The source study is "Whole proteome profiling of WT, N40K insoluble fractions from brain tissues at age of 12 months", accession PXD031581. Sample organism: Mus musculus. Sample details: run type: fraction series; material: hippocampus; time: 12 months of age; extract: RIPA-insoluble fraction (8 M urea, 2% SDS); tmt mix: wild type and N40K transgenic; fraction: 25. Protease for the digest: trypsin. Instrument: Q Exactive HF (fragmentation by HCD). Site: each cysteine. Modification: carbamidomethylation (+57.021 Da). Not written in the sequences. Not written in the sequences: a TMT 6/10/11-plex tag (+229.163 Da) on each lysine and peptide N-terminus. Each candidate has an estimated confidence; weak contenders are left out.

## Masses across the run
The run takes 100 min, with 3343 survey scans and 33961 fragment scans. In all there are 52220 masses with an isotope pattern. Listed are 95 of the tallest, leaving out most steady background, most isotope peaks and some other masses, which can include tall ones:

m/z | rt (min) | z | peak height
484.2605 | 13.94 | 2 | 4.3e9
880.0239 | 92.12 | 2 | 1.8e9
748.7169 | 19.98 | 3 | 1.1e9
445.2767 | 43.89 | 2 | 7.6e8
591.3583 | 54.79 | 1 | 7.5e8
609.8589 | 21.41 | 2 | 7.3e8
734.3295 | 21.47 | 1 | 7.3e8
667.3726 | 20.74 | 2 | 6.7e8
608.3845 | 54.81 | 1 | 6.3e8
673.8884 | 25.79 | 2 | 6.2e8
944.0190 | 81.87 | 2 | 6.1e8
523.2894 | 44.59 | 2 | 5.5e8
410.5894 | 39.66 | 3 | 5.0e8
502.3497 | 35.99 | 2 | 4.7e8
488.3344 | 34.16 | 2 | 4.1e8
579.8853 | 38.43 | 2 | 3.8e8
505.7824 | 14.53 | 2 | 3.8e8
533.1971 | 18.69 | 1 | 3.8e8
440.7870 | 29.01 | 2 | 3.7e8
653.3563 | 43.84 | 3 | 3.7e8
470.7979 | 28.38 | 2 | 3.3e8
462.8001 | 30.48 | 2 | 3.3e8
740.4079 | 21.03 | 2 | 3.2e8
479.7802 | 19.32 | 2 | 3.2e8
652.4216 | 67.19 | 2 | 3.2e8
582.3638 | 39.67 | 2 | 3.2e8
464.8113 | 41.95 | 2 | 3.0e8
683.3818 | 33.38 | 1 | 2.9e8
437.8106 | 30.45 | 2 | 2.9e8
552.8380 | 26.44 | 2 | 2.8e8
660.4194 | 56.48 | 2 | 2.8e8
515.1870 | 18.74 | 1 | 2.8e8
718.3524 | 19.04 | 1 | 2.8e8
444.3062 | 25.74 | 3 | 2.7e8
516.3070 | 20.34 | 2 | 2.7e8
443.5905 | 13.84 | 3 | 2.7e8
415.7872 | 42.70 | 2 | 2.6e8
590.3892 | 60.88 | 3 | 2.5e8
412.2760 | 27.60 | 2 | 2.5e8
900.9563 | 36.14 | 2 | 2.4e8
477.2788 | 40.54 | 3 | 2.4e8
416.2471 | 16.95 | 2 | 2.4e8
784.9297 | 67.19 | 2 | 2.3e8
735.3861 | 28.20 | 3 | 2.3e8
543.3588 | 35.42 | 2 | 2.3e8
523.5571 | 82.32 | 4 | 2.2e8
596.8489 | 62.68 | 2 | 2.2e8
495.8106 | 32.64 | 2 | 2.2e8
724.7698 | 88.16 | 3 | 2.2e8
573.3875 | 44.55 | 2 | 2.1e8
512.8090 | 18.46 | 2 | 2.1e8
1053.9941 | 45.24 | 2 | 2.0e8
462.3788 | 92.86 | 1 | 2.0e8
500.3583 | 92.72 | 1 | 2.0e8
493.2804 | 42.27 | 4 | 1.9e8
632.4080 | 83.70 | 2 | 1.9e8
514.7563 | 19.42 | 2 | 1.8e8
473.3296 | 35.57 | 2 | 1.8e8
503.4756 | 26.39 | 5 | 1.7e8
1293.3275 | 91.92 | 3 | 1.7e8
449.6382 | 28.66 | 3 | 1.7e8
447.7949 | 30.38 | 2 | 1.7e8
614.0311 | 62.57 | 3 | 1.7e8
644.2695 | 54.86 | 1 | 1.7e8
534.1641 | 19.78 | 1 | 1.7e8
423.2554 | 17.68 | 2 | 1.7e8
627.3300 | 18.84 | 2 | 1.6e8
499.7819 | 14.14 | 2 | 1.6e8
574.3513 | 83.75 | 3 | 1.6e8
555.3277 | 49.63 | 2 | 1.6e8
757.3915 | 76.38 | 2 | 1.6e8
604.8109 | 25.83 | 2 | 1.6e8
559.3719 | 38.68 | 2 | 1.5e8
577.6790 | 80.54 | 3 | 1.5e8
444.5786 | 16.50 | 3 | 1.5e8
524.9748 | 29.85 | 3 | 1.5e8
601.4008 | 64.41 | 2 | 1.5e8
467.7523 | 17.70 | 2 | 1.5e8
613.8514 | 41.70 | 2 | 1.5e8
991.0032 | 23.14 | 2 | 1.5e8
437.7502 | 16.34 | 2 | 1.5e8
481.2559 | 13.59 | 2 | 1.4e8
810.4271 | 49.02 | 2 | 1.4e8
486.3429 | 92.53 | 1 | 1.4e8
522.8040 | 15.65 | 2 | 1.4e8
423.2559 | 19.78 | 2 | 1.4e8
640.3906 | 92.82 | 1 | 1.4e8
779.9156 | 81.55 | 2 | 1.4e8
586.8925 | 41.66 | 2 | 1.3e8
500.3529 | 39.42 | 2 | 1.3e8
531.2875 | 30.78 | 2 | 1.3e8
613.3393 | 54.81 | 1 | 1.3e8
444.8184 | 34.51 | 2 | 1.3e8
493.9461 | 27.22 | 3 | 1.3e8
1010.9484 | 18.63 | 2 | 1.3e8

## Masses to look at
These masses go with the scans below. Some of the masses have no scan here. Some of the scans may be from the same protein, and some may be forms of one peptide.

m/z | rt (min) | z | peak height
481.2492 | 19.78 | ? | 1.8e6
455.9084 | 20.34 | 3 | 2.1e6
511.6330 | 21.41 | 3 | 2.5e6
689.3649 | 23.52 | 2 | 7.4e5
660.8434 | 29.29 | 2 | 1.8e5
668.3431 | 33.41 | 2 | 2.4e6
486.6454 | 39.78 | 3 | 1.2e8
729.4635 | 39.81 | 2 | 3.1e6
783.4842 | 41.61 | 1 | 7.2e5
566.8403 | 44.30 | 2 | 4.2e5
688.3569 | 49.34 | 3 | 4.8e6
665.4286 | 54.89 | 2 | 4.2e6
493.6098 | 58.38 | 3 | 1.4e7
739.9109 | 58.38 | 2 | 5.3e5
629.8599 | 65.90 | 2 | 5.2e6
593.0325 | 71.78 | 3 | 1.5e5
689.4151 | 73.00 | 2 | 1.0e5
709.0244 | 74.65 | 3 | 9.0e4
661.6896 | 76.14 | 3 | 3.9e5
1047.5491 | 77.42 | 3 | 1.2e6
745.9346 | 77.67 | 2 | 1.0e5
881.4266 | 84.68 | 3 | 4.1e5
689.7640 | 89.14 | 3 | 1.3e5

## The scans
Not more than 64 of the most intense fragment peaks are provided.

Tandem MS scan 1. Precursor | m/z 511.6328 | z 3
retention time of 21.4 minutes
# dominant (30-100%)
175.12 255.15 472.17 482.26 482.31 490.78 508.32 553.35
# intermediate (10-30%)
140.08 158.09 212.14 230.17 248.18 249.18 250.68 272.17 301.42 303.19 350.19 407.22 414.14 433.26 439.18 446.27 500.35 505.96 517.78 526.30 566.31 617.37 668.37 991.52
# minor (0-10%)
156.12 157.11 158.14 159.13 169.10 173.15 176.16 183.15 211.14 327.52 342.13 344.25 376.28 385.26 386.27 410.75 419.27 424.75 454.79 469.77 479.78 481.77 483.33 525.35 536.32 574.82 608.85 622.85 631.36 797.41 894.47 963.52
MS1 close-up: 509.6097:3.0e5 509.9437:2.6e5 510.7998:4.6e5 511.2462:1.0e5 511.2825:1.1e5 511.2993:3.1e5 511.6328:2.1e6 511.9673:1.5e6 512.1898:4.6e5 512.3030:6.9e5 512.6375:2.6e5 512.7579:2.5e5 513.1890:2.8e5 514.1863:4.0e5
Candidate peptides: {"RRPPEDAPLPR": "99%"}
Source protein: Immunoglobulin-like domain-containing receptor 2 (Ildr2, B5TVM2)
Fragment ions:
- 157.11: y1-18
- 158.09: y1-17
- 169.10: AP internal
- 175.12: y1
- 183.15: PL-28 internal
- 211.14: PL internal
- 230.17: cleaved tag
- 255.15: y2-17
- 272.17: y2
- 342.13: PED internal
- 385.26: y3
- 386.27: b1
- 424.75: b5-17^2
- 433.26: b5^2
- 439.18: PPED internal
- 481.77: b6-18^2
- 482.26: b6-17^2
- 482.31: y4
- 490.78: b6^2
- 505.96: precursor-17^3
- 517.78: b7-17^2
- 525.35: b2-17
- 526.30: b7^2
- 536.32: y5-17
- 553.35: y5
- 566.31: b8-17^2
- 574.82: b8^2
- 622.85: b9-17^2
- 631.36: b9^2
- 668.37: y6
- 797.41: y7
- 894.47: y8
- 963.52: b6-17
- 991.52: y9

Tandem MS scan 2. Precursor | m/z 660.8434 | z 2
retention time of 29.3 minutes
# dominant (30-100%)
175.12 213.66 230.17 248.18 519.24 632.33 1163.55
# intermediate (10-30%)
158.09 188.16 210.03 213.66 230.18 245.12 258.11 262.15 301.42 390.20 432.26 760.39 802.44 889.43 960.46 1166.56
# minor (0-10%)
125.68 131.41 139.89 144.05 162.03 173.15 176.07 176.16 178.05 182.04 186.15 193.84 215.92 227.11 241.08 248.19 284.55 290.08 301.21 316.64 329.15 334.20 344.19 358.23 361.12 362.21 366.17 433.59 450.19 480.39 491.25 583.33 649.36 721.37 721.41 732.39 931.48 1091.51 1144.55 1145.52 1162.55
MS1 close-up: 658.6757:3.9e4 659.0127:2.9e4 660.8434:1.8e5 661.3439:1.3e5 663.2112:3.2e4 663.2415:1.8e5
Candidate peptides: {"CEIQEAVSR": "99%"}
Source protein: Rab GTPase-activating protein 1 (Rabgap1, A2AWA9)
Fragment ions:
- 158.09: y1-17
- 175.12: y1
- 230.17: cleaved tag
- 245.12: y2-17
- 262.15: y2
- 329.15: QEA internal
- 344.19: y3-17
- 362.21: a1
- 390.20: b1
- 432.26: y4
- 491.25: a2
- 519.24: b2
- 632.33: b3
- 732.39: a4
- 760.39: b4
- 802.44: y7
- 889.43: b5
- 931.48: y8
- 960.46: b6

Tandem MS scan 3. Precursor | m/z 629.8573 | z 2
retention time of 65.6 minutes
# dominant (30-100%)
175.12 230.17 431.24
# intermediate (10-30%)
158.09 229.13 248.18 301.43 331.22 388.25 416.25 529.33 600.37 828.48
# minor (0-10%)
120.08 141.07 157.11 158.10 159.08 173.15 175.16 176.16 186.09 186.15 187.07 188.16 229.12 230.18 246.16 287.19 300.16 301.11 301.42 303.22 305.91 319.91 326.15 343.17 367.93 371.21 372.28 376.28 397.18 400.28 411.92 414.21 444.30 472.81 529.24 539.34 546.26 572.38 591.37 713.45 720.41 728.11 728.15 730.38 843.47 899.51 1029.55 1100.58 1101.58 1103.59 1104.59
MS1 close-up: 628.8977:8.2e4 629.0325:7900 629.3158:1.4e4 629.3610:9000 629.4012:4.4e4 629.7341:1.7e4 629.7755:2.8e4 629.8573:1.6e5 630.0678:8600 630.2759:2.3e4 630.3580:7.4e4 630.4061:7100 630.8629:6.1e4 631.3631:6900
Candidate peptides: {"WLAIDANAR": "99%"}
Source protein: Importin subunit beta-1 (Kpnb1, P70168)
Fragment ions:
- 157.11: y1-18
- 158.09: y1-17
- 159.08: DA-28 internal
- 175.12: y1
- 186.09: AN internal
- 187.07: DA internal
- 229.12: ID internal
- 229.13: y2-17
- 230.17: cleaved tag
- 246.16: y2
- 300.16: AID internal
- 301.11: DAN internal
- 343.17: y3-17
- 388.25: a1
- 414.21: y4-17
- 416.25: b1
- 431.24: y4
- 529.24: y5-17
- 529.33: b2
- 546.26: y5
- 572.38: a3
- 600.37: b3
- 713.45: b4
- 730.38: y7
- 828.48: b5
- 843.47: y8
- 899.51: b6

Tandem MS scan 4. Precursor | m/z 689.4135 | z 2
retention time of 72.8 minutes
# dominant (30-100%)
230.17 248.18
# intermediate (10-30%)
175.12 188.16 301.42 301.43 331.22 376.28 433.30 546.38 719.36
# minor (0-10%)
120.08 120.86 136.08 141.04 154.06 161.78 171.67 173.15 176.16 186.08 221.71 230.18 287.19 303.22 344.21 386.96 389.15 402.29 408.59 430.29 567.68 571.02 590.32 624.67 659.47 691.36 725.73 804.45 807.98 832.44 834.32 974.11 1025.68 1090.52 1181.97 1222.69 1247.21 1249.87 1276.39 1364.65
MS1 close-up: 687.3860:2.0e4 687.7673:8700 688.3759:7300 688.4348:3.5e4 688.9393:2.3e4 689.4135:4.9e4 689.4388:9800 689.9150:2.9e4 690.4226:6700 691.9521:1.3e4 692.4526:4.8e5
Candidate peptides: {"TVCELLGK": "99%"}
Source protein: Cytoplasmic dynein 2 heavy chain 1 (Dync2h1, Q45VK7)
Fragment ions:
- 230.17: cleaved tag
- 303.22: a1
- 331.22: b1
- 376.28: y1
- 389.15: VCE internal
- 402.29: a2
- 430.29: b2
- 433.30: y2
- 546.38: y3
- 590.32: b3
- 659.47: y4
- 691.36: a4
- 719.36: b4
- 804.45: a5
- 832.44: b5

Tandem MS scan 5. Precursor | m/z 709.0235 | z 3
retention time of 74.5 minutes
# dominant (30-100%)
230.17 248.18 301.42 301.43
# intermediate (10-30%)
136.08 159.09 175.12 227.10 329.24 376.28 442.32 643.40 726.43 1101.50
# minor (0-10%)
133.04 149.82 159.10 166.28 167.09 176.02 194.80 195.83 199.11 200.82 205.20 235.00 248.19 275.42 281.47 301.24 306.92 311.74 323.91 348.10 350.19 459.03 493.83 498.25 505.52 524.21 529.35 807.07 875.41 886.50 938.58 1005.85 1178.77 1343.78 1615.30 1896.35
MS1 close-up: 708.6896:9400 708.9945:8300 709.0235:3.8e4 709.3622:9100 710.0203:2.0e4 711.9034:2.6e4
Candidate peptides: {"VLSNWGHPEYTCLYR as its M+1 isotope": "99%"}
Source protein: SUN domain-containing protein 1 (Sun1, Q9D666)
Fragment ions:
- 133.04: immonium C(cam)
- 136.08: immonium Y
- 159.09: immonium W
- 175.12: y1
- 230.17: cleaved tag
- 301.24: a1
- 329.24: b1
- 442.32: b2
- 529.35: b3
- 643.40: b4
- 875.41: y6
- 886.50: b6
- 1101.50: y8

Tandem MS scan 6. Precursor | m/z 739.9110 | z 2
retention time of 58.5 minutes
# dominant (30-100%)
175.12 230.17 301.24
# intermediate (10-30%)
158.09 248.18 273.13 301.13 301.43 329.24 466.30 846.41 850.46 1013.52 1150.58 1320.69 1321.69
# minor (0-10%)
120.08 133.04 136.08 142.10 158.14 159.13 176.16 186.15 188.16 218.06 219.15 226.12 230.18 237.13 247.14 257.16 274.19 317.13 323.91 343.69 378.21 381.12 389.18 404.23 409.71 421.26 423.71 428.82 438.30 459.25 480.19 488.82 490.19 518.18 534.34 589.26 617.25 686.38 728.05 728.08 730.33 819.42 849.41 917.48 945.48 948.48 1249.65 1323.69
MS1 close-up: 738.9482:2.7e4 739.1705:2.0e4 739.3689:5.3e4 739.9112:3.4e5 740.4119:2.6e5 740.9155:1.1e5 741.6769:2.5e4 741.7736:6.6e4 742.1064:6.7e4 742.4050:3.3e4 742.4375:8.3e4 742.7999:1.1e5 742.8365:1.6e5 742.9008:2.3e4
Candidate peptides: {"VHYGCVIFVR": "99%"}
Source protein: Vesicular glutamate transporter 2 (Slc17a6, Q8BLE7) (or a close relative)
Fragment ions:
- 120.08: immonium F
- 133.04: immonium C(cam)
- 136.08: immonium Y
- 158.09: y1-17
- 175.12: y1
- 218.06: GC internal
- 219.15: FV-28 internal
- 230.17: cleaved tag
- 247.14: FV internal
- 257.16: y2-17
- 273.13: HY-28 internal
- 274.19: y2
- 301.13: HY internal
- 301.24: a1
- 317.13: GCV internal
- 329.24: b1
- 381.12: YGC internal
- 404.23: y3-17
- 421.26: y3
- 423.71: b5^2
- 438.30: a2
- 466.30: b2
- 480.19: YGCV internal
- 518.18: HYGC internal
- 534.34: y4
- 686.38: b4
- 846.41: b5
- 850.46: y7
- 917.48: a6
- 945.48: b6
- 1013.52: y8
- 1150.58: y9

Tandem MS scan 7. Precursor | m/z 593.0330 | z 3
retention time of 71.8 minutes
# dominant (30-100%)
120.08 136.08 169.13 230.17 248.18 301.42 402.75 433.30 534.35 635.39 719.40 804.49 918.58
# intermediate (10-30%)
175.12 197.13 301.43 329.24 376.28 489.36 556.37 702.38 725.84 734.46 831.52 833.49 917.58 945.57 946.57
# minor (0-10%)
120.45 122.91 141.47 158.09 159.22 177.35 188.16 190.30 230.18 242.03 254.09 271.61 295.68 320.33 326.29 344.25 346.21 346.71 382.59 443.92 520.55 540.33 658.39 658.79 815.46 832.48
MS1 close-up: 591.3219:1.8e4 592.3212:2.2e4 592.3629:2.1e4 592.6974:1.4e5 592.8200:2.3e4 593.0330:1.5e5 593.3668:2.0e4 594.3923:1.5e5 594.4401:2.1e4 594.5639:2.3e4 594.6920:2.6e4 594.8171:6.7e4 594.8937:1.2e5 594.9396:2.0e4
Candidate peptides: {"REFGILPVTTGK as its M+1 isotope": "99%"}
Source protein: [F-actin]-monooxygenase MICAL2 (Mical2, Q8BML1)
Fragment ions:
- 120.08: immonium F
- 230.17: cleaved tag
- 376.28: y1
- 433.30: y2
- 534.35: y3
- 635.39: y4
- 702.38: b4-17
- 719.40: b4
- 734.46: y5
- 804.49: a5
- 815.46: b5-17
- 831.52: y6
- 832.48: b5
- 833.49: b5 isotope
- 917.58: a6
- 918.58: a6 isotope
- 945.57: b6
- 946.57: b6 isotope

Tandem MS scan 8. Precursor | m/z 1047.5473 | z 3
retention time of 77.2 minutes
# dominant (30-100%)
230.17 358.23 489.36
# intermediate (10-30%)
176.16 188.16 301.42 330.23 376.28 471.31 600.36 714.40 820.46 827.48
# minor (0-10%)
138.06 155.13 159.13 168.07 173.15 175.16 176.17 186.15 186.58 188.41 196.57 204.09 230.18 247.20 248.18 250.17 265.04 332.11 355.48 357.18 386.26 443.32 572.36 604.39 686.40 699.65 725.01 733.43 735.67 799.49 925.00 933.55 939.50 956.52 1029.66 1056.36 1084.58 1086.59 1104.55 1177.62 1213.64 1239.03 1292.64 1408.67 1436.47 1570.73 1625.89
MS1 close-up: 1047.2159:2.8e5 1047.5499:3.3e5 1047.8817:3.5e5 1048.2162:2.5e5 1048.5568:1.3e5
Candidate peptides: {"QLENLEQQKYDDEDISEDIK as its M+1 isotope": "55%", "QLENLEQQ[Deamidated]KYDDEDISEDIK": "35%"}
Either deamidation, or the instrument picked a heavier isotope.
Source protein: V-type proton ATPase subunit H (Atp6v1h, Q8BVE3)
Fragment ions for the leading candidate:
- 230.17: cleaved tag
- 330.23: a1
- 332.11: SED internal
- 357.18: LEN internal
- 358.23: b1
- 376.28: y1
- 443.32: a2
- 471.31: b2
- 489.36: y2
- 572.36: a3
- 600.36: b3
- 604.39: y3
- 686.40: a4
- 714.40: b4
- 733.43: y4
- 799.49: a5
- 820.46: y5
- 827.48: b5
- 933.55: y6
- 939.50: b6-17
- 956.52: b6
- 1084.58: b7
- 1177.62: y8
- 1292.64: y9
- 1570.73: y11

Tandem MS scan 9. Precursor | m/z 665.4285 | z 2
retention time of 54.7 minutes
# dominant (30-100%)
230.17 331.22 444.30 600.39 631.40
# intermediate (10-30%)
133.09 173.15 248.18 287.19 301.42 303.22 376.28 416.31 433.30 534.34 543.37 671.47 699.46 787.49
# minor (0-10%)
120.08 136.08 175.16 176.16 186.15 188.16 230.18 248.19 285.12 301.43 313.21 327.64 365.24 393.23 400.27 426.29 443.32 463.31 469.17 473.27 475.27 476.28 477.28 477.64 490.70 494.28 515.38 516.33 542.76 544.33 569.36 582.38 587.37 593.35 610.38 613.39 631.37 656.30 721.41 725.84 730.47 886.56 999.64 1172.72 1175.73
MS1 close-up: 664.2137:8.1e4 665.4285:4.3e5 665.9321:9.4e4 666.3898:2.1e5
Candidate peptides: {"TIVGVPTGK": "99%"}
Source protein: Zinc finger C2HC domain-containing protein 1A (Zc2hc1a, Q8BJH1)
Fragment ions:
- 230.17: cleaved tag
- 303.22: a1
- 331.22: b1
- 376.28: y1
- 416.31: a2
- 426.29: b2-18
- 433.30: y2
- 444.30: b2
- 515.38: a3
- 516.33: y3-18
- 534.34: y3
- 543.37: b3
- 582.38: b4-18
- 600.39: b4
- 613.39: y4-18
- 631.40: y4
- 671.47: a5
- 699.46: b5
- 730.47: y5
- 787.49: y6
- 886.56: y7
- 999.64: y8

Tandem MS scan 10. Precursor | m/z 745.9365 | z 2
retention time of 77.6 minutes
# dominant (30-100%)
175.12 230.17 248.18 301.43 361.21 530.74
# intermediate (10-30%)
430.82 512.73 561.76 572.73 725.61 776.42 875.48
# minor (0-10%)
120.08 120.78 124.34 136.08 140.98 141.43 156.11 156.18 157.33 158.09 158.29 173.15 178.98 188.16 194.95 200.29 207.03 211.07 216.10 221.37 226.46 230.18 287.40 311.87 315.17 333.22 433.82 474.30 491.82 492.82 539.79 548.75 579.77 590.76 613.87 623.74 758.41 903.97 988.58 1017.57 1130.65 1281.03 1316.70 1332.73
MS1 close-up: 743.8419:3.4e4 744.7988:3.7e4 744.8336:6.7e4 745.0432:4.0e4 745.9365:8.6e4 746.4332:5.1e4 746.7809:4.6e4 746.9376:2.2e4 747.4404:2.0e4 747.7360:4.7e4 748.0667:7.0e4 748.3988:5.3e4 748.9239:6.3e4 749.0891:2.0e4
Candidate peptides: {"MISSQVISQLR": "99%"}
Source protein: Cytoplasmic dynein 2 heavy chain 1 (Dync2h1, Q45VK7)
Fragment ions:
- 158.09: y1-17
- 175.12: y1
- 230.17: cleaved tag
- 315.17: SQV internal
- 333.22: a1
- 361.21: b1
- 474.30: b2
- 758.41: b5-18
- 776.42: b5
- 875.48: b6
- 988.58: b7
- 1017.57: y9
- 1130.65: y10

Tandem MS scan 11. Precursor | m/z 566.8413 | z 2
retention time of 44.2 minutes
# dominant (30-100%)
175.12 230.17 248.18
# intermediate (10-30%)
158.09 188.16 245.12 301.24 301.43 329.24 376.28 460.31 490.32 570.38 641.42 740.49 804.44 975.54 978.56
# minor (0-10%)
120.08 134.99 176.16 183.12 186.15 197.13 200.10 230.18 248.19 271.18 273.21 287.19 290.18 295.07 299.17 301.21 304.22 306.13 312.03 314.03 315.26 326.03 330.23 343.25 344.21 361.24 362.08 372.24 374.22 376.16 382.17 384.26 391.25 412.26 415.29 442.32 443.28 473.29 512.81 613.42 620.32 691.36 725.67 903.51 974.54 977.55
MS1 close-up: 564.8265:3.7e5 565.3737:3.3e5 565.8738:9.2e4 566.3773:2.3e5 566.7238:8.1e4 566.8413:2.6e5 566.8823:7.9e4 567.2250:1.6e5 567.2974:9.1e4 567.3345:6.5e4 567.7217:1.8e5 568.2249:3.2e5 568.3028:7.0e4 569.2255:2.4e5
Candidate peptides: {"VIAGAVMSR": "99%"}
Source protein: Centriole and centriolar satellite protein OFD1 (Ofd1, Q80Z25)
Fragment ions:
- 158.09: y1-17
- 175.12: y1
- 200.10: AGA internal
- 230.17: cleaved tag
- 245.12: y2-17
- 299.17: AGAV internal
- 301.24: a1
- 329.24: b1
- 376.16: y3-17
- 442.32: b2
- 570.38: b4
- 613.42: a5
- 620.32: y6
- 641.42: b5
- 691.36: y7
- 740.49: b6
- 804.44: y8

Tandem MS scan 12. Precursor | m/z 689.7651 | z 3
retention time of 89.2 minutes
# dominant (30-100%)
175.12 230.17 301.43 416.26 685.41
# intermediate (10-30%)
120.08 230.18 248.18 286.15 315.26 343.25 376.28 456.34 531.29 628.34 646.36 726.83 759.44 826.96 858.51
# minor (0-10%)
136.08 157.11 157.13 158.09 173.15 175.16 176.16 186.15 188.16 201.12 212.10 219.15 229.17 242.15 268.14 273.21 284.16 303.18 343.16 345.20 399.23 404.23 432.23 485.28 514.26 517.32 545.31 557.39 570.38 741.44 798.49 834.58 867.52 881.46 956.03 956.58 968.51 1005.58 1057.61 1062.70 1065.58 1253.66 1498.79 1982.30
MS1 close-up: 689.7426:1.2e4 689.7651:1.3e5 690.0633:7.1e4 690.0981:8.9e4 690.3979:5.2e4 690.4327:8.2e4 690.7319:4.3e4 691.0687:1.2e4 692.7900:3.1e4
Candidate peptides: {"DSLTLVFVETKK": "99%"}
Source protein: ATP-dependent RNA helicase DDX3X (Ddx3x, Q62167) (or a close relative)
Fragment ions:
- 120.08: immonium F
- 230.17: cleaved tag
- 345.20: b1
- 376.28: y1
- 404.23: a2
- 432.23: b2
- 517.32: a3
- 545.31: b3
- 646.36: b4
- 741.44: b5-18
- 759.44: b5
- 834.58: y3
- 858.51: b6
- 1005.58: b7
- 1062.70: y5

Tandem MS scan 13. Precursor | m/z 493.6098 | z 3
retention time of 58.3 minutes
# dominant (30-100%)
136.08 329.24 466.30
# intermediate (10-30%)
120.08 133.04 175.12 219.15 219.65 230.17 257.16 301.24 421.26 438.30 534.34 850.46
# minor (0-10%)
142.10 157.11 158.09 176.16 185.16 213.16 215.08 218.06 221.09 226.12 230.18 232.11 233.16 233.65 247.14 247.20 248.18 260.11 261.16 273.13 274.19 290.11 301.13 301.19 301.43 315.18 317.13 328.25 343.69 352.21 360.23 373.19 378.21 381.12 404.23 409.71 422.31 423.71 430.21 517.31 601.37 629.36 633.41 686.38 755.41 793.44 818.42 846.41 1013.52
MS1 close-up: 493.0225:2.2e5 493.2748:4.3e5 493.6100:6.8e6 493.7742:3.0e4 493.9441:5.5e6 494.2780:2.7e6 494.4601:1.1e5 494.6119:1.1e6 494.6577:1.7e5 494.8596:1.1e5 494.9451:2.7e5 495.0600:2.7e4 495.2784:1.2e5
Same neutral mass as scan 6, in a different charge state and at about the same time. The peaks in common include scan 6's b5, b5^2, y1, y2, y3, y4, y7 and y8.
Candidate peptides: {"VHYGCVIFVR": "99%"}
Source protein: Vesicular glutamate transporter 2 (Slc17a6, Q8BLE7) (or a close relative)
Fragment ions:
- 120.08: immonium F
- 133.04: immonium C(cam)
- 136.08: immonium Y
- 157.11: y1-18
- 158.09: y1-17
- 175.12: y1
- 185.16: VI-28 internal
- 213.16: VI internal
- 218.06: GC internal
- 219.15: FV-28 internal
- 221.09: YG internal
- 230.17: cleaved tag
- 232.11: CV-28 internal
- 233.16: IF-28 internal
- 233.65: b2^2
- 247.14: FV internal
- 257.16: y2-17
- 260.11: CV internal
- 261.16: IF internal
- 273.13: HY-28 internal
- 274.19: y2
- 301.13: HY internal
- 301.24: a1
- 315.18: b3^2
- 317.13: GCV internal
- 329.24: b1
- 343.69: b4^2
- 360.23: VIF internal
- 373.19: CVI internal
- 381.12: YGC internal
- 404.23: y3-17
- 421.26: y3
- 423.71: b5^2
- 430.21: GCVI internal
- 438.30: a2
- 466.30: b2
- 517.31: y4-17
- 534.34: y4
- 601.37: a3
- 629.36: b3
- 633.41: y5
- 686.38: b4
- 793.44: y6
- 818.42: a5
- 846.41: b5
- 850.46: y7
- 1013.52: y8

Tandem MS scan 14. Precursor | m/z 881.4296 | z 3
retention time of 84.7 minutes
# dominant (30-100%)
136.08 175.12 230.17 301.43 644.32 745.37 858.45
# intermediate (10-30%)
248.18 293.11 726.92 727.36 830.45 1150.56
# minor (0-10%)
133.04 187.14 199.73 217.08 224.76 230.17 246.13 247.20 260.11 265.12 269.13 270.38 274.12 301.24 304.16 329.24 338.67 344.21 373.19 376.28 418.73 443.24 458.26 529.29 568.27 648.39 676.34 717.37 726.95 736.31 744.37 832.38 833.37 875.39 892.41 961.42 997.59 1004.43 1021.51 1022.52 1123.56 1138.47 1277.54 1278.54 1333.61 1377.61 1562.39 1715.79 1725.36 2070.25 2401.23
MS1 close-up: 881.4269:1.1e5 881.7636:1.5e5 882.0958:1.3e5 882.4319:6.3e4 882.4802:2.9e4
Candidate peptides: {"NNADTLYEVVCLESESERER": "99%"}
Source protein: Rab GTPase-activating protein 1 (Rabgap1, A2AWA9)
Fragment ions:
- 133.04: immonium C(cam)
- 136.08: immonium Y
- 175.12: y1
- 217.08: DT internal
- 230.17: cleaved tag
- 246.13: CL-28 internal
- 260.11: VC internal
- 265.12: YE-28 internal
- 274.12: CL internal
- 293.11: YE internal
- 304.16: y2
- 338.67: y5^2
- 344.21: b1
- 443.24: y3-17
- 458.26: b2
- 529.29: b3
- 644.32: b4
- 676.34: y5
- 717.37: a5
- 727.36: b5-18
- 745.37: b5
- 830.45: a6
- 858.45: b6
- 875.39: y7-17
- 892.41: y7
- 1004.43: y8-17
- 1021.51: b7
- 1022.52: b7 isotope
- 1150.56: b8
- 1277.54: y10-17
- 1278.54: y10-17 isotope

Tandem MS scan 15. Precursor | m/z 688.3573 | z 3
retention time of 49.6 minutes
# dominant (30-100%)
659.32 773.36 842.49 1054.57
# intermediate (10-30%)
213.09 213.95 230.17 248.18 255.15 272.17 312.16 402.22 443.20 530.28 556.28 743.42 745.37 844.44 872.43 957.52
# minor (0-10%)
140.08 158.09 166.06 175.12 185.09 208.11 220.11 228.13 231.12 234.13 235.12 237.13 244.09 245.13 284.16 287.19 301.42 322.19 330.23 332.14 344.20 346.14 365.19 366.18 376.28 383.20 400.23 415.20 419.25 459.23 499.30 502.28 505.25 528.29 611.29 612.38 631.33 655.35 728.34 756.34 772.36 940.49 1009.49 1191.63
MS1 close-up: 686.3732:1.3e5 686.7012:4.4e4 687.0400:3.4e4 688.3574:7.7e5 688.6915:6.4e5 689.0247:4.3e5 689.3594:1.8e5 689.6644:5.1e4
Candidate peptides: {"GDQENVHPDVMLVQPR": "99%"}
Source protein: Importin subunit beta-1 (Kpnb1, P70168)
Fragment ions:
- 158.09: y1-17
- 175.12: y1
- 185.09: PD-28 internal
- 213.09: PD internal
- 228.13: VQ internal
- 230.17: cleaved tag
- 231.12: VM internal
- 235.12: HP internal
- 237.13: VH internal
- 244.09: DQ internal
- 245.13: ML internal
- 255.15: y2-17
- 272.17: y2
- 287.19: b1
- 312.16: PDV internal
- 344.20: VML internal
- 346.14: DVM internal
- 383.20: y3-17
- 400.23: y3
- 402.22: b2
- 443.20: PDVM internal
- 459.23: DVML internal
- 499.30: y4
- 502.28: a3
- 505.25: b7^2
- 530.28: b3
- 556.28: PDVML internal
- 611.29: b9^2
- 612.38: y5
- 631.33: a4
- 655.35: PDVMLV internal
- 659.32: b4
- 743.42: y6
- 745.37: a5
- 756.34: b5-17
- 773.36: b5
- 842.49: y7
- 844.44: a6
- 872.43: b6
- 940.49: y8-17
- 957.52: y8
- 1009.49: b7
- 1054.57: y9
- 1191.63: y10

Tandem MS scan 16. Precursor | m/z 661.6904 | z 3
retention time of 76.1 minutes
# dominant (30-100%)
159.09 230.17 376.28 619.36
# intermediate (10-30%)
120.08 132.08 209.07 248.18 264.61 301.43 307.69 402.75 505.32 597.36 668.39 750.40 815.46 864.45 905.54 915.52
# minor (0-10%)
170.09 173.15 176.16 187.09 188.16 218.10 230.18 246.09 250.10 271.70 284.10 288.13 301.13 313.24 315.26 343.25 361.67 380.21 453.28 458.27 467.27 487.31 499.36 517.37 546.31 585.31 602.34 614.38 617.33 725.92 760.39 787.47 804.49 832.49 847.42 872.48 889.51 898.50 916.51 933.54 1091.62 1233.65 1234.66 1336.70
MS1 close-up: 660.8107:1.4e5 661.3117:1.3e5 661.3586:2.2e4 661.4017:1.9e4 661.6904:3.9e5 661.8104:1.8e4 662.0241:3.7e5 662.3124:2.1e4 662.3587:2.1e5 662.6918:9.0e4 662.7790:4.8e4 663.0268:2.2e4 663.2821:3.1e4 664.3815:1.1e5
Candidate peptides: {"LRDAFTWNMNEK": "99%"}
Source protein: SWI/SNF-related matrix-associated actin-dependent regulator of chromatin subfamily B member 1 (Smarcb1, Q9Z0H3)
Fragment ions:
- 120.08: immonium F
- 159.09: immonium W
- 218.10: NM-28 internal
- 230.17: cleaved tag
- 246.09: NM internal
- 288.13: TW internal
- 301.13: WN internal
- 307.69: b3^2
- 315.26: a1
- 343.25: b1
- 376.28: y1
- 458.27: b6-18^2
- 467.27: b6^2
- 487.31: y2-18
- 499.36: b2
- 505.32: y2
- 597.36: b3-17
- 602.34: y3-17
- 614.38: b3
- 617.33: b8^2
- 619.36: y3
- 668.39: b4-17
- 750.40: y4
- 804.49: a5
- 815.46: b5-17
- 832.49: b5
- 847.42: y5-17
- 864.45: y5
- 905.54: a6
- 915.52: b6-18
- 916.51: b6-17
- 933.54: b6
- 1233.65: b8
- 1234.66: b8 isotope

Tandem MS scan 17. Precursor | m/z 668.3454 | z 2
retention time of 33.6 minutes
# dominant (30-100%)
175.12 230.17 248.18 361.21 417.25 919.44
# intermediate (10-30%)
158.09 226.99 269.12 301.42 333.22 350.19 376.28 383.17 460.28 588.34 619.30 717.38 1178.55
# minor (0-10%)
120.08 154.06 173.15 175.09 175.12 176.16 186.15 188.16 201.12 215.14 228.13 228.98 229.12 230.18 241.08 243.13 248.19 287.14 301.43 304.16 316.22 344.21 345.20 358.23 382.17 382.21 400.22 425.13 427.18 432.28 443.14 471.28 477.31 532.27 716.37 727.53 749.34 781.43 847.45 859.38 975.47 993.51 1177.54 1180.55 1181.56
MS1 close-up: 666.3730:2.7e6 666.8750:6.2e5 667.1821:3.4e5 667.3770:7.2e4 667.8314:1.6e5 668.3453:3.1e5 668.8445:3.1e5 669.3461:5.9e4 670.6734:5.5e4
Candidate peptides: {"MVQESDLER": "99%"}
Source protein: Alpha-1,3/1,6-mannosyltransferase ALG2 (Alg2, Q9DBE8)
Fragment ions:
- 158.09: y1-17
- 175.12: y1
- 201.12: DL-28 internal
- 215.14: LE-28 internal
- 228.13: VQ internal
- 229.12: DL internal
- 230.17: cleaved tag
- 243.13: LE internal
- 287.14: y2-17
- 304.16: y2
- 333.22: a1
- 361.21: b1
- 400.22: y3-17
- 417.25: y3
- 432.28: a2
- 460.28: b2
- 532.27: y4
- 588.34: b3
- 619.30: y5
- 717.38: b4
- 859.38: y7-17
- 919.44: b6
- 975.47: y8

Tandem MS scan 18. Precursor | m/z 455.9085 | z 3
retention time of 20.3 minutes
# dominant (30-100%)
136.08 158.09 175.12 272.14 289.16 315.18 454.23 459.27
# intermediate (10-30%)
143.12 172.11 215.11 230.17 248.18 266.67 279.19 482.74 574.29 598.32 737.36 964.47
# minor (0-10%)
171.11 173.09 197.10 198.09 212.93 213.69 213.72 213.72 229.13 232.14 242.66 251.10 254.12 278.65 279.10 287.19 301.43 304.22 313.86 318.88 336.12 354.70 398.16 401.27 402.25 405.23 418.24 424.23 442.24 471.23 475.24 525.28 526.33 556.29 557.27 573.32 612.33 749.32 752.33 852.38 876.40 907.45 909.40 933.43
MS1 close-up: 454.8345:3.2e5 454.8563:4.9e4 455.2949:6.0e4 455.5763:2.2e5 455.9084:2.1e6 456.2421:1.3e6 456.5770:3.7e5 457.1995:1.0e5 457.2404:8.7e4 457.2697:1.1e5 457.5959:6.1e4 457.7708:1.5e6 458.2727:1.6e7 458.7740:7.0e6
Candidate peptides: {"GR[Methyl]GDYDGIGGR": "90%"}
Source protein: ATP-dependent RNA helicase DDX3X (Ddx3x, Q62167)
Fragment ions:
- 136.08: immonium Y
- 143.12: GI-28 internal
- 158.09: y1-17
- 171.11: GI internal
- 175.12: y1
- 215.11: y2-17
- 230.17: cleaved tag
- 232.14: y2
- 251.10: DY-28 internal
- 272.14: y3-17
- 279.10: DY internal
- 287.19: b1
- 289.16: y3
- 315.18: b4^2
- 336.12: GDY internal
- 402.25: y4
- 442.24: y5-17
- 454.23: b6^2
- 459.27: y5
- 482.74: b7^2
- 557.27: y6-17
- 574.29: y6
- 612.33: b4-17
- 737.36: y7
- 852.38: y8
- 907.45: b6
- 909.40: y9
- 964.47: b7

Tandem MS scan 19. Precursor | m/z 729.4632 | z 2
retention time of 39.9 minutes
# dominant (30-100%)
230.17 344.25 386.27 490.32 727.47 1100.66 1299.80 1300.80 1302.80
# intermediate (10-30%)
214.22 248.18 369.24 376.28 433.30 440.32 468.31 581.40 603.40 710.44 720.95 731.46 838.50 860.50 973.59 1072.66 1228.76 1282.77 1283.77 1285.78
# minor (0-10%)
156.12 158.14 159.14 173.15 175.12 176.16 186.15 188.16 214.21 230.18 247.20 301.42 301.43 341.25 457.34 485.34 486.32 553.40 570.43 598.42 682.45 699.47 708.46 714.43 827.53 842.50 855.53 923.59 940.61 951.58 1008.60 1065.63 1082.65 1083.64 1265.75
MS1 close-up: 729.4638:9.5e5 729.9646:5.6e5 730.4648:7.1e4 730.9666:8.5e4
Candidate peptides: {"RVIEQLGGK": "99%"}
Source protein: V-type proton ATPase subunit H (Atp6v1h, Q8BVE3)
Fragment ions:
- 230.17: cleaved tag
- 376.28: y1
- 386.27: b1
- 433.30: y2
- 457.34: a2
- 468.31: b2-17
- 485.34: b2
- 490.32: y3
- 570.43: a3
- 581.40: b3-17
- 598.42: b3
- 603.40: y4
- 699.47: a4
- 710.44: b4-17
- 714.43: y5-17
- 720.95: precursor-17^2
- 727.47: b4
- 731.46: y5
- 827.53: a5
- 838.50: b5-17
- 842.50: y6-18
- 855.53: b5
- 860.50: y6
- 951.58: b6-17
- 973.59: y7
- 1008.60: b7-17
- 1065.63: b8-17
- 1072.66: y8
- 1082.65: b8

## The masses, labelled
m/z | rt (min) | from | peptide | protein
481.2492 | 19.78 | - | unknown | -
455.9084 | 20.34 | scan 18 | GR[Methyl]GDYDGIGGR | Ddx3x
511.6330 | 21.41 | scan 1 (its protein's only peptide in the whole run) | RRPPEDAPLPR | Ildr2 (rests on one peptide)
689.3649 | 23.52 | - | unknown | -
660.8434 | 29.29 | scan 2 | CEIQEAVSR | Rabgap1
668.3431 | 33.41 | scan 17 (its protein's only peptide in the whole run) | MVQESDLER | Alg2 (rests on one peptide)
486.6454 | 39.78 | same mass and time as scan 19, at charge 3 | RVIEQLGGK | Atp6v1h
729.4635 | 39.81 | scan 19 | RVIEQLGGK | Atp6v1h
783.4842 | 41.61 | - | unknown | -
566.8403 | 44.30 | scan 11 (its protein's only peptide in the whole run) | VIAGAVMSR | Ofd1 (rests on one peptide)
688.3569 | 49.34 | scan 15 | GDQENVHPDVMLVQPR | Kpnb1
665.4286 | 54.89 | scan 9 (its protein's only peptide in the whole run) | TIVGVPTGK | Zc2hc1a (rests on one peptide)
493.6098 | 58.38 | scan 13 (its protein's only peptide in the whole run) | VHYGCVIFVR | Slc17a6 (or a close relative) (rests on one peptide)
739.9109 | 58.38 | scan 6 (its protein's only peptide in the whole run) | VHYGCVIFVR | Slc17a6 (or a close relative) (rests on one peptide)
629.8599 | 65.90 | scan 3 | WLAIDANAR | Kpnb1
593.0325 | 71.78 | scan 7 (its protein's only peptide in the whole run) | REFGILPVTTGK as its M+1 isotope | Mical2 (rests on one peptide)
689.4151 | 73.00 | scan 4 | TVCELLGK | Dync2h1
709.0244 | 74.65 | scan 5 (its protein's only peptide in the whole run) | VLSNWGHPEYTCLYR as its M+1 isotope | Sun1 (rests on one peptide)
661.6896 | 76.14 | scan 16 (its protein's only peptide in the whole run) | LRDAFTWNMNEK | Smarcb1 (rests on one peptide)
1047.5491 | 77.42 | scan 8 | QLENLEQQKYDDEDISEDIK as its M+1 isotope (uncertain) | Atp6v1h
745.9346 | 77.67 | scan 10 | MISSQVISQLR | Dync2h1
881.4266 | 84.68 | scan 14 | NNADTLYEVVCLESESERER | Rabgap1
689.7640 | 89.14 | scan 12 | DSLTLVFVETKK | Ddx3x (or a close relative)

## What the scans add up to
- Scans 2 and 14: 2 peptides of Rab GTPase-activating protein 1 (Rabgap1, A2AWA9). These scans cover residues 245-253 and 461-480 of its 1064 residues.
- Scans 3 and 15: 2 peptides of Importin subunit beta-1 (Kpnb1, P70168). These scans cover residues 80-88 and 778-793 of its 876 residues.
- Scans 4 and 10: 2 peptides of Cytoplasmic dynein 2 heavy chain 1 (Dync2h1, Q45VK7). These scans cover residues 1770-1777 and 4008-4018 of its 4306 residues.
- Scans 8 and 19: 2 peptides of V-type proton ATPase subunit H (Atp6v1h, Q8BVE3). These scans cover residues 317-336 and 426-434 of its 483 residues.
- Scans 12 and 18: 2 peptides of ATP-dependent RNA helicase DDX3X (Ddx3x, Q62167). These scans cover residues 100-110 and 441-452 of its 662 residues. 1 of the peptides could also come from a close relative.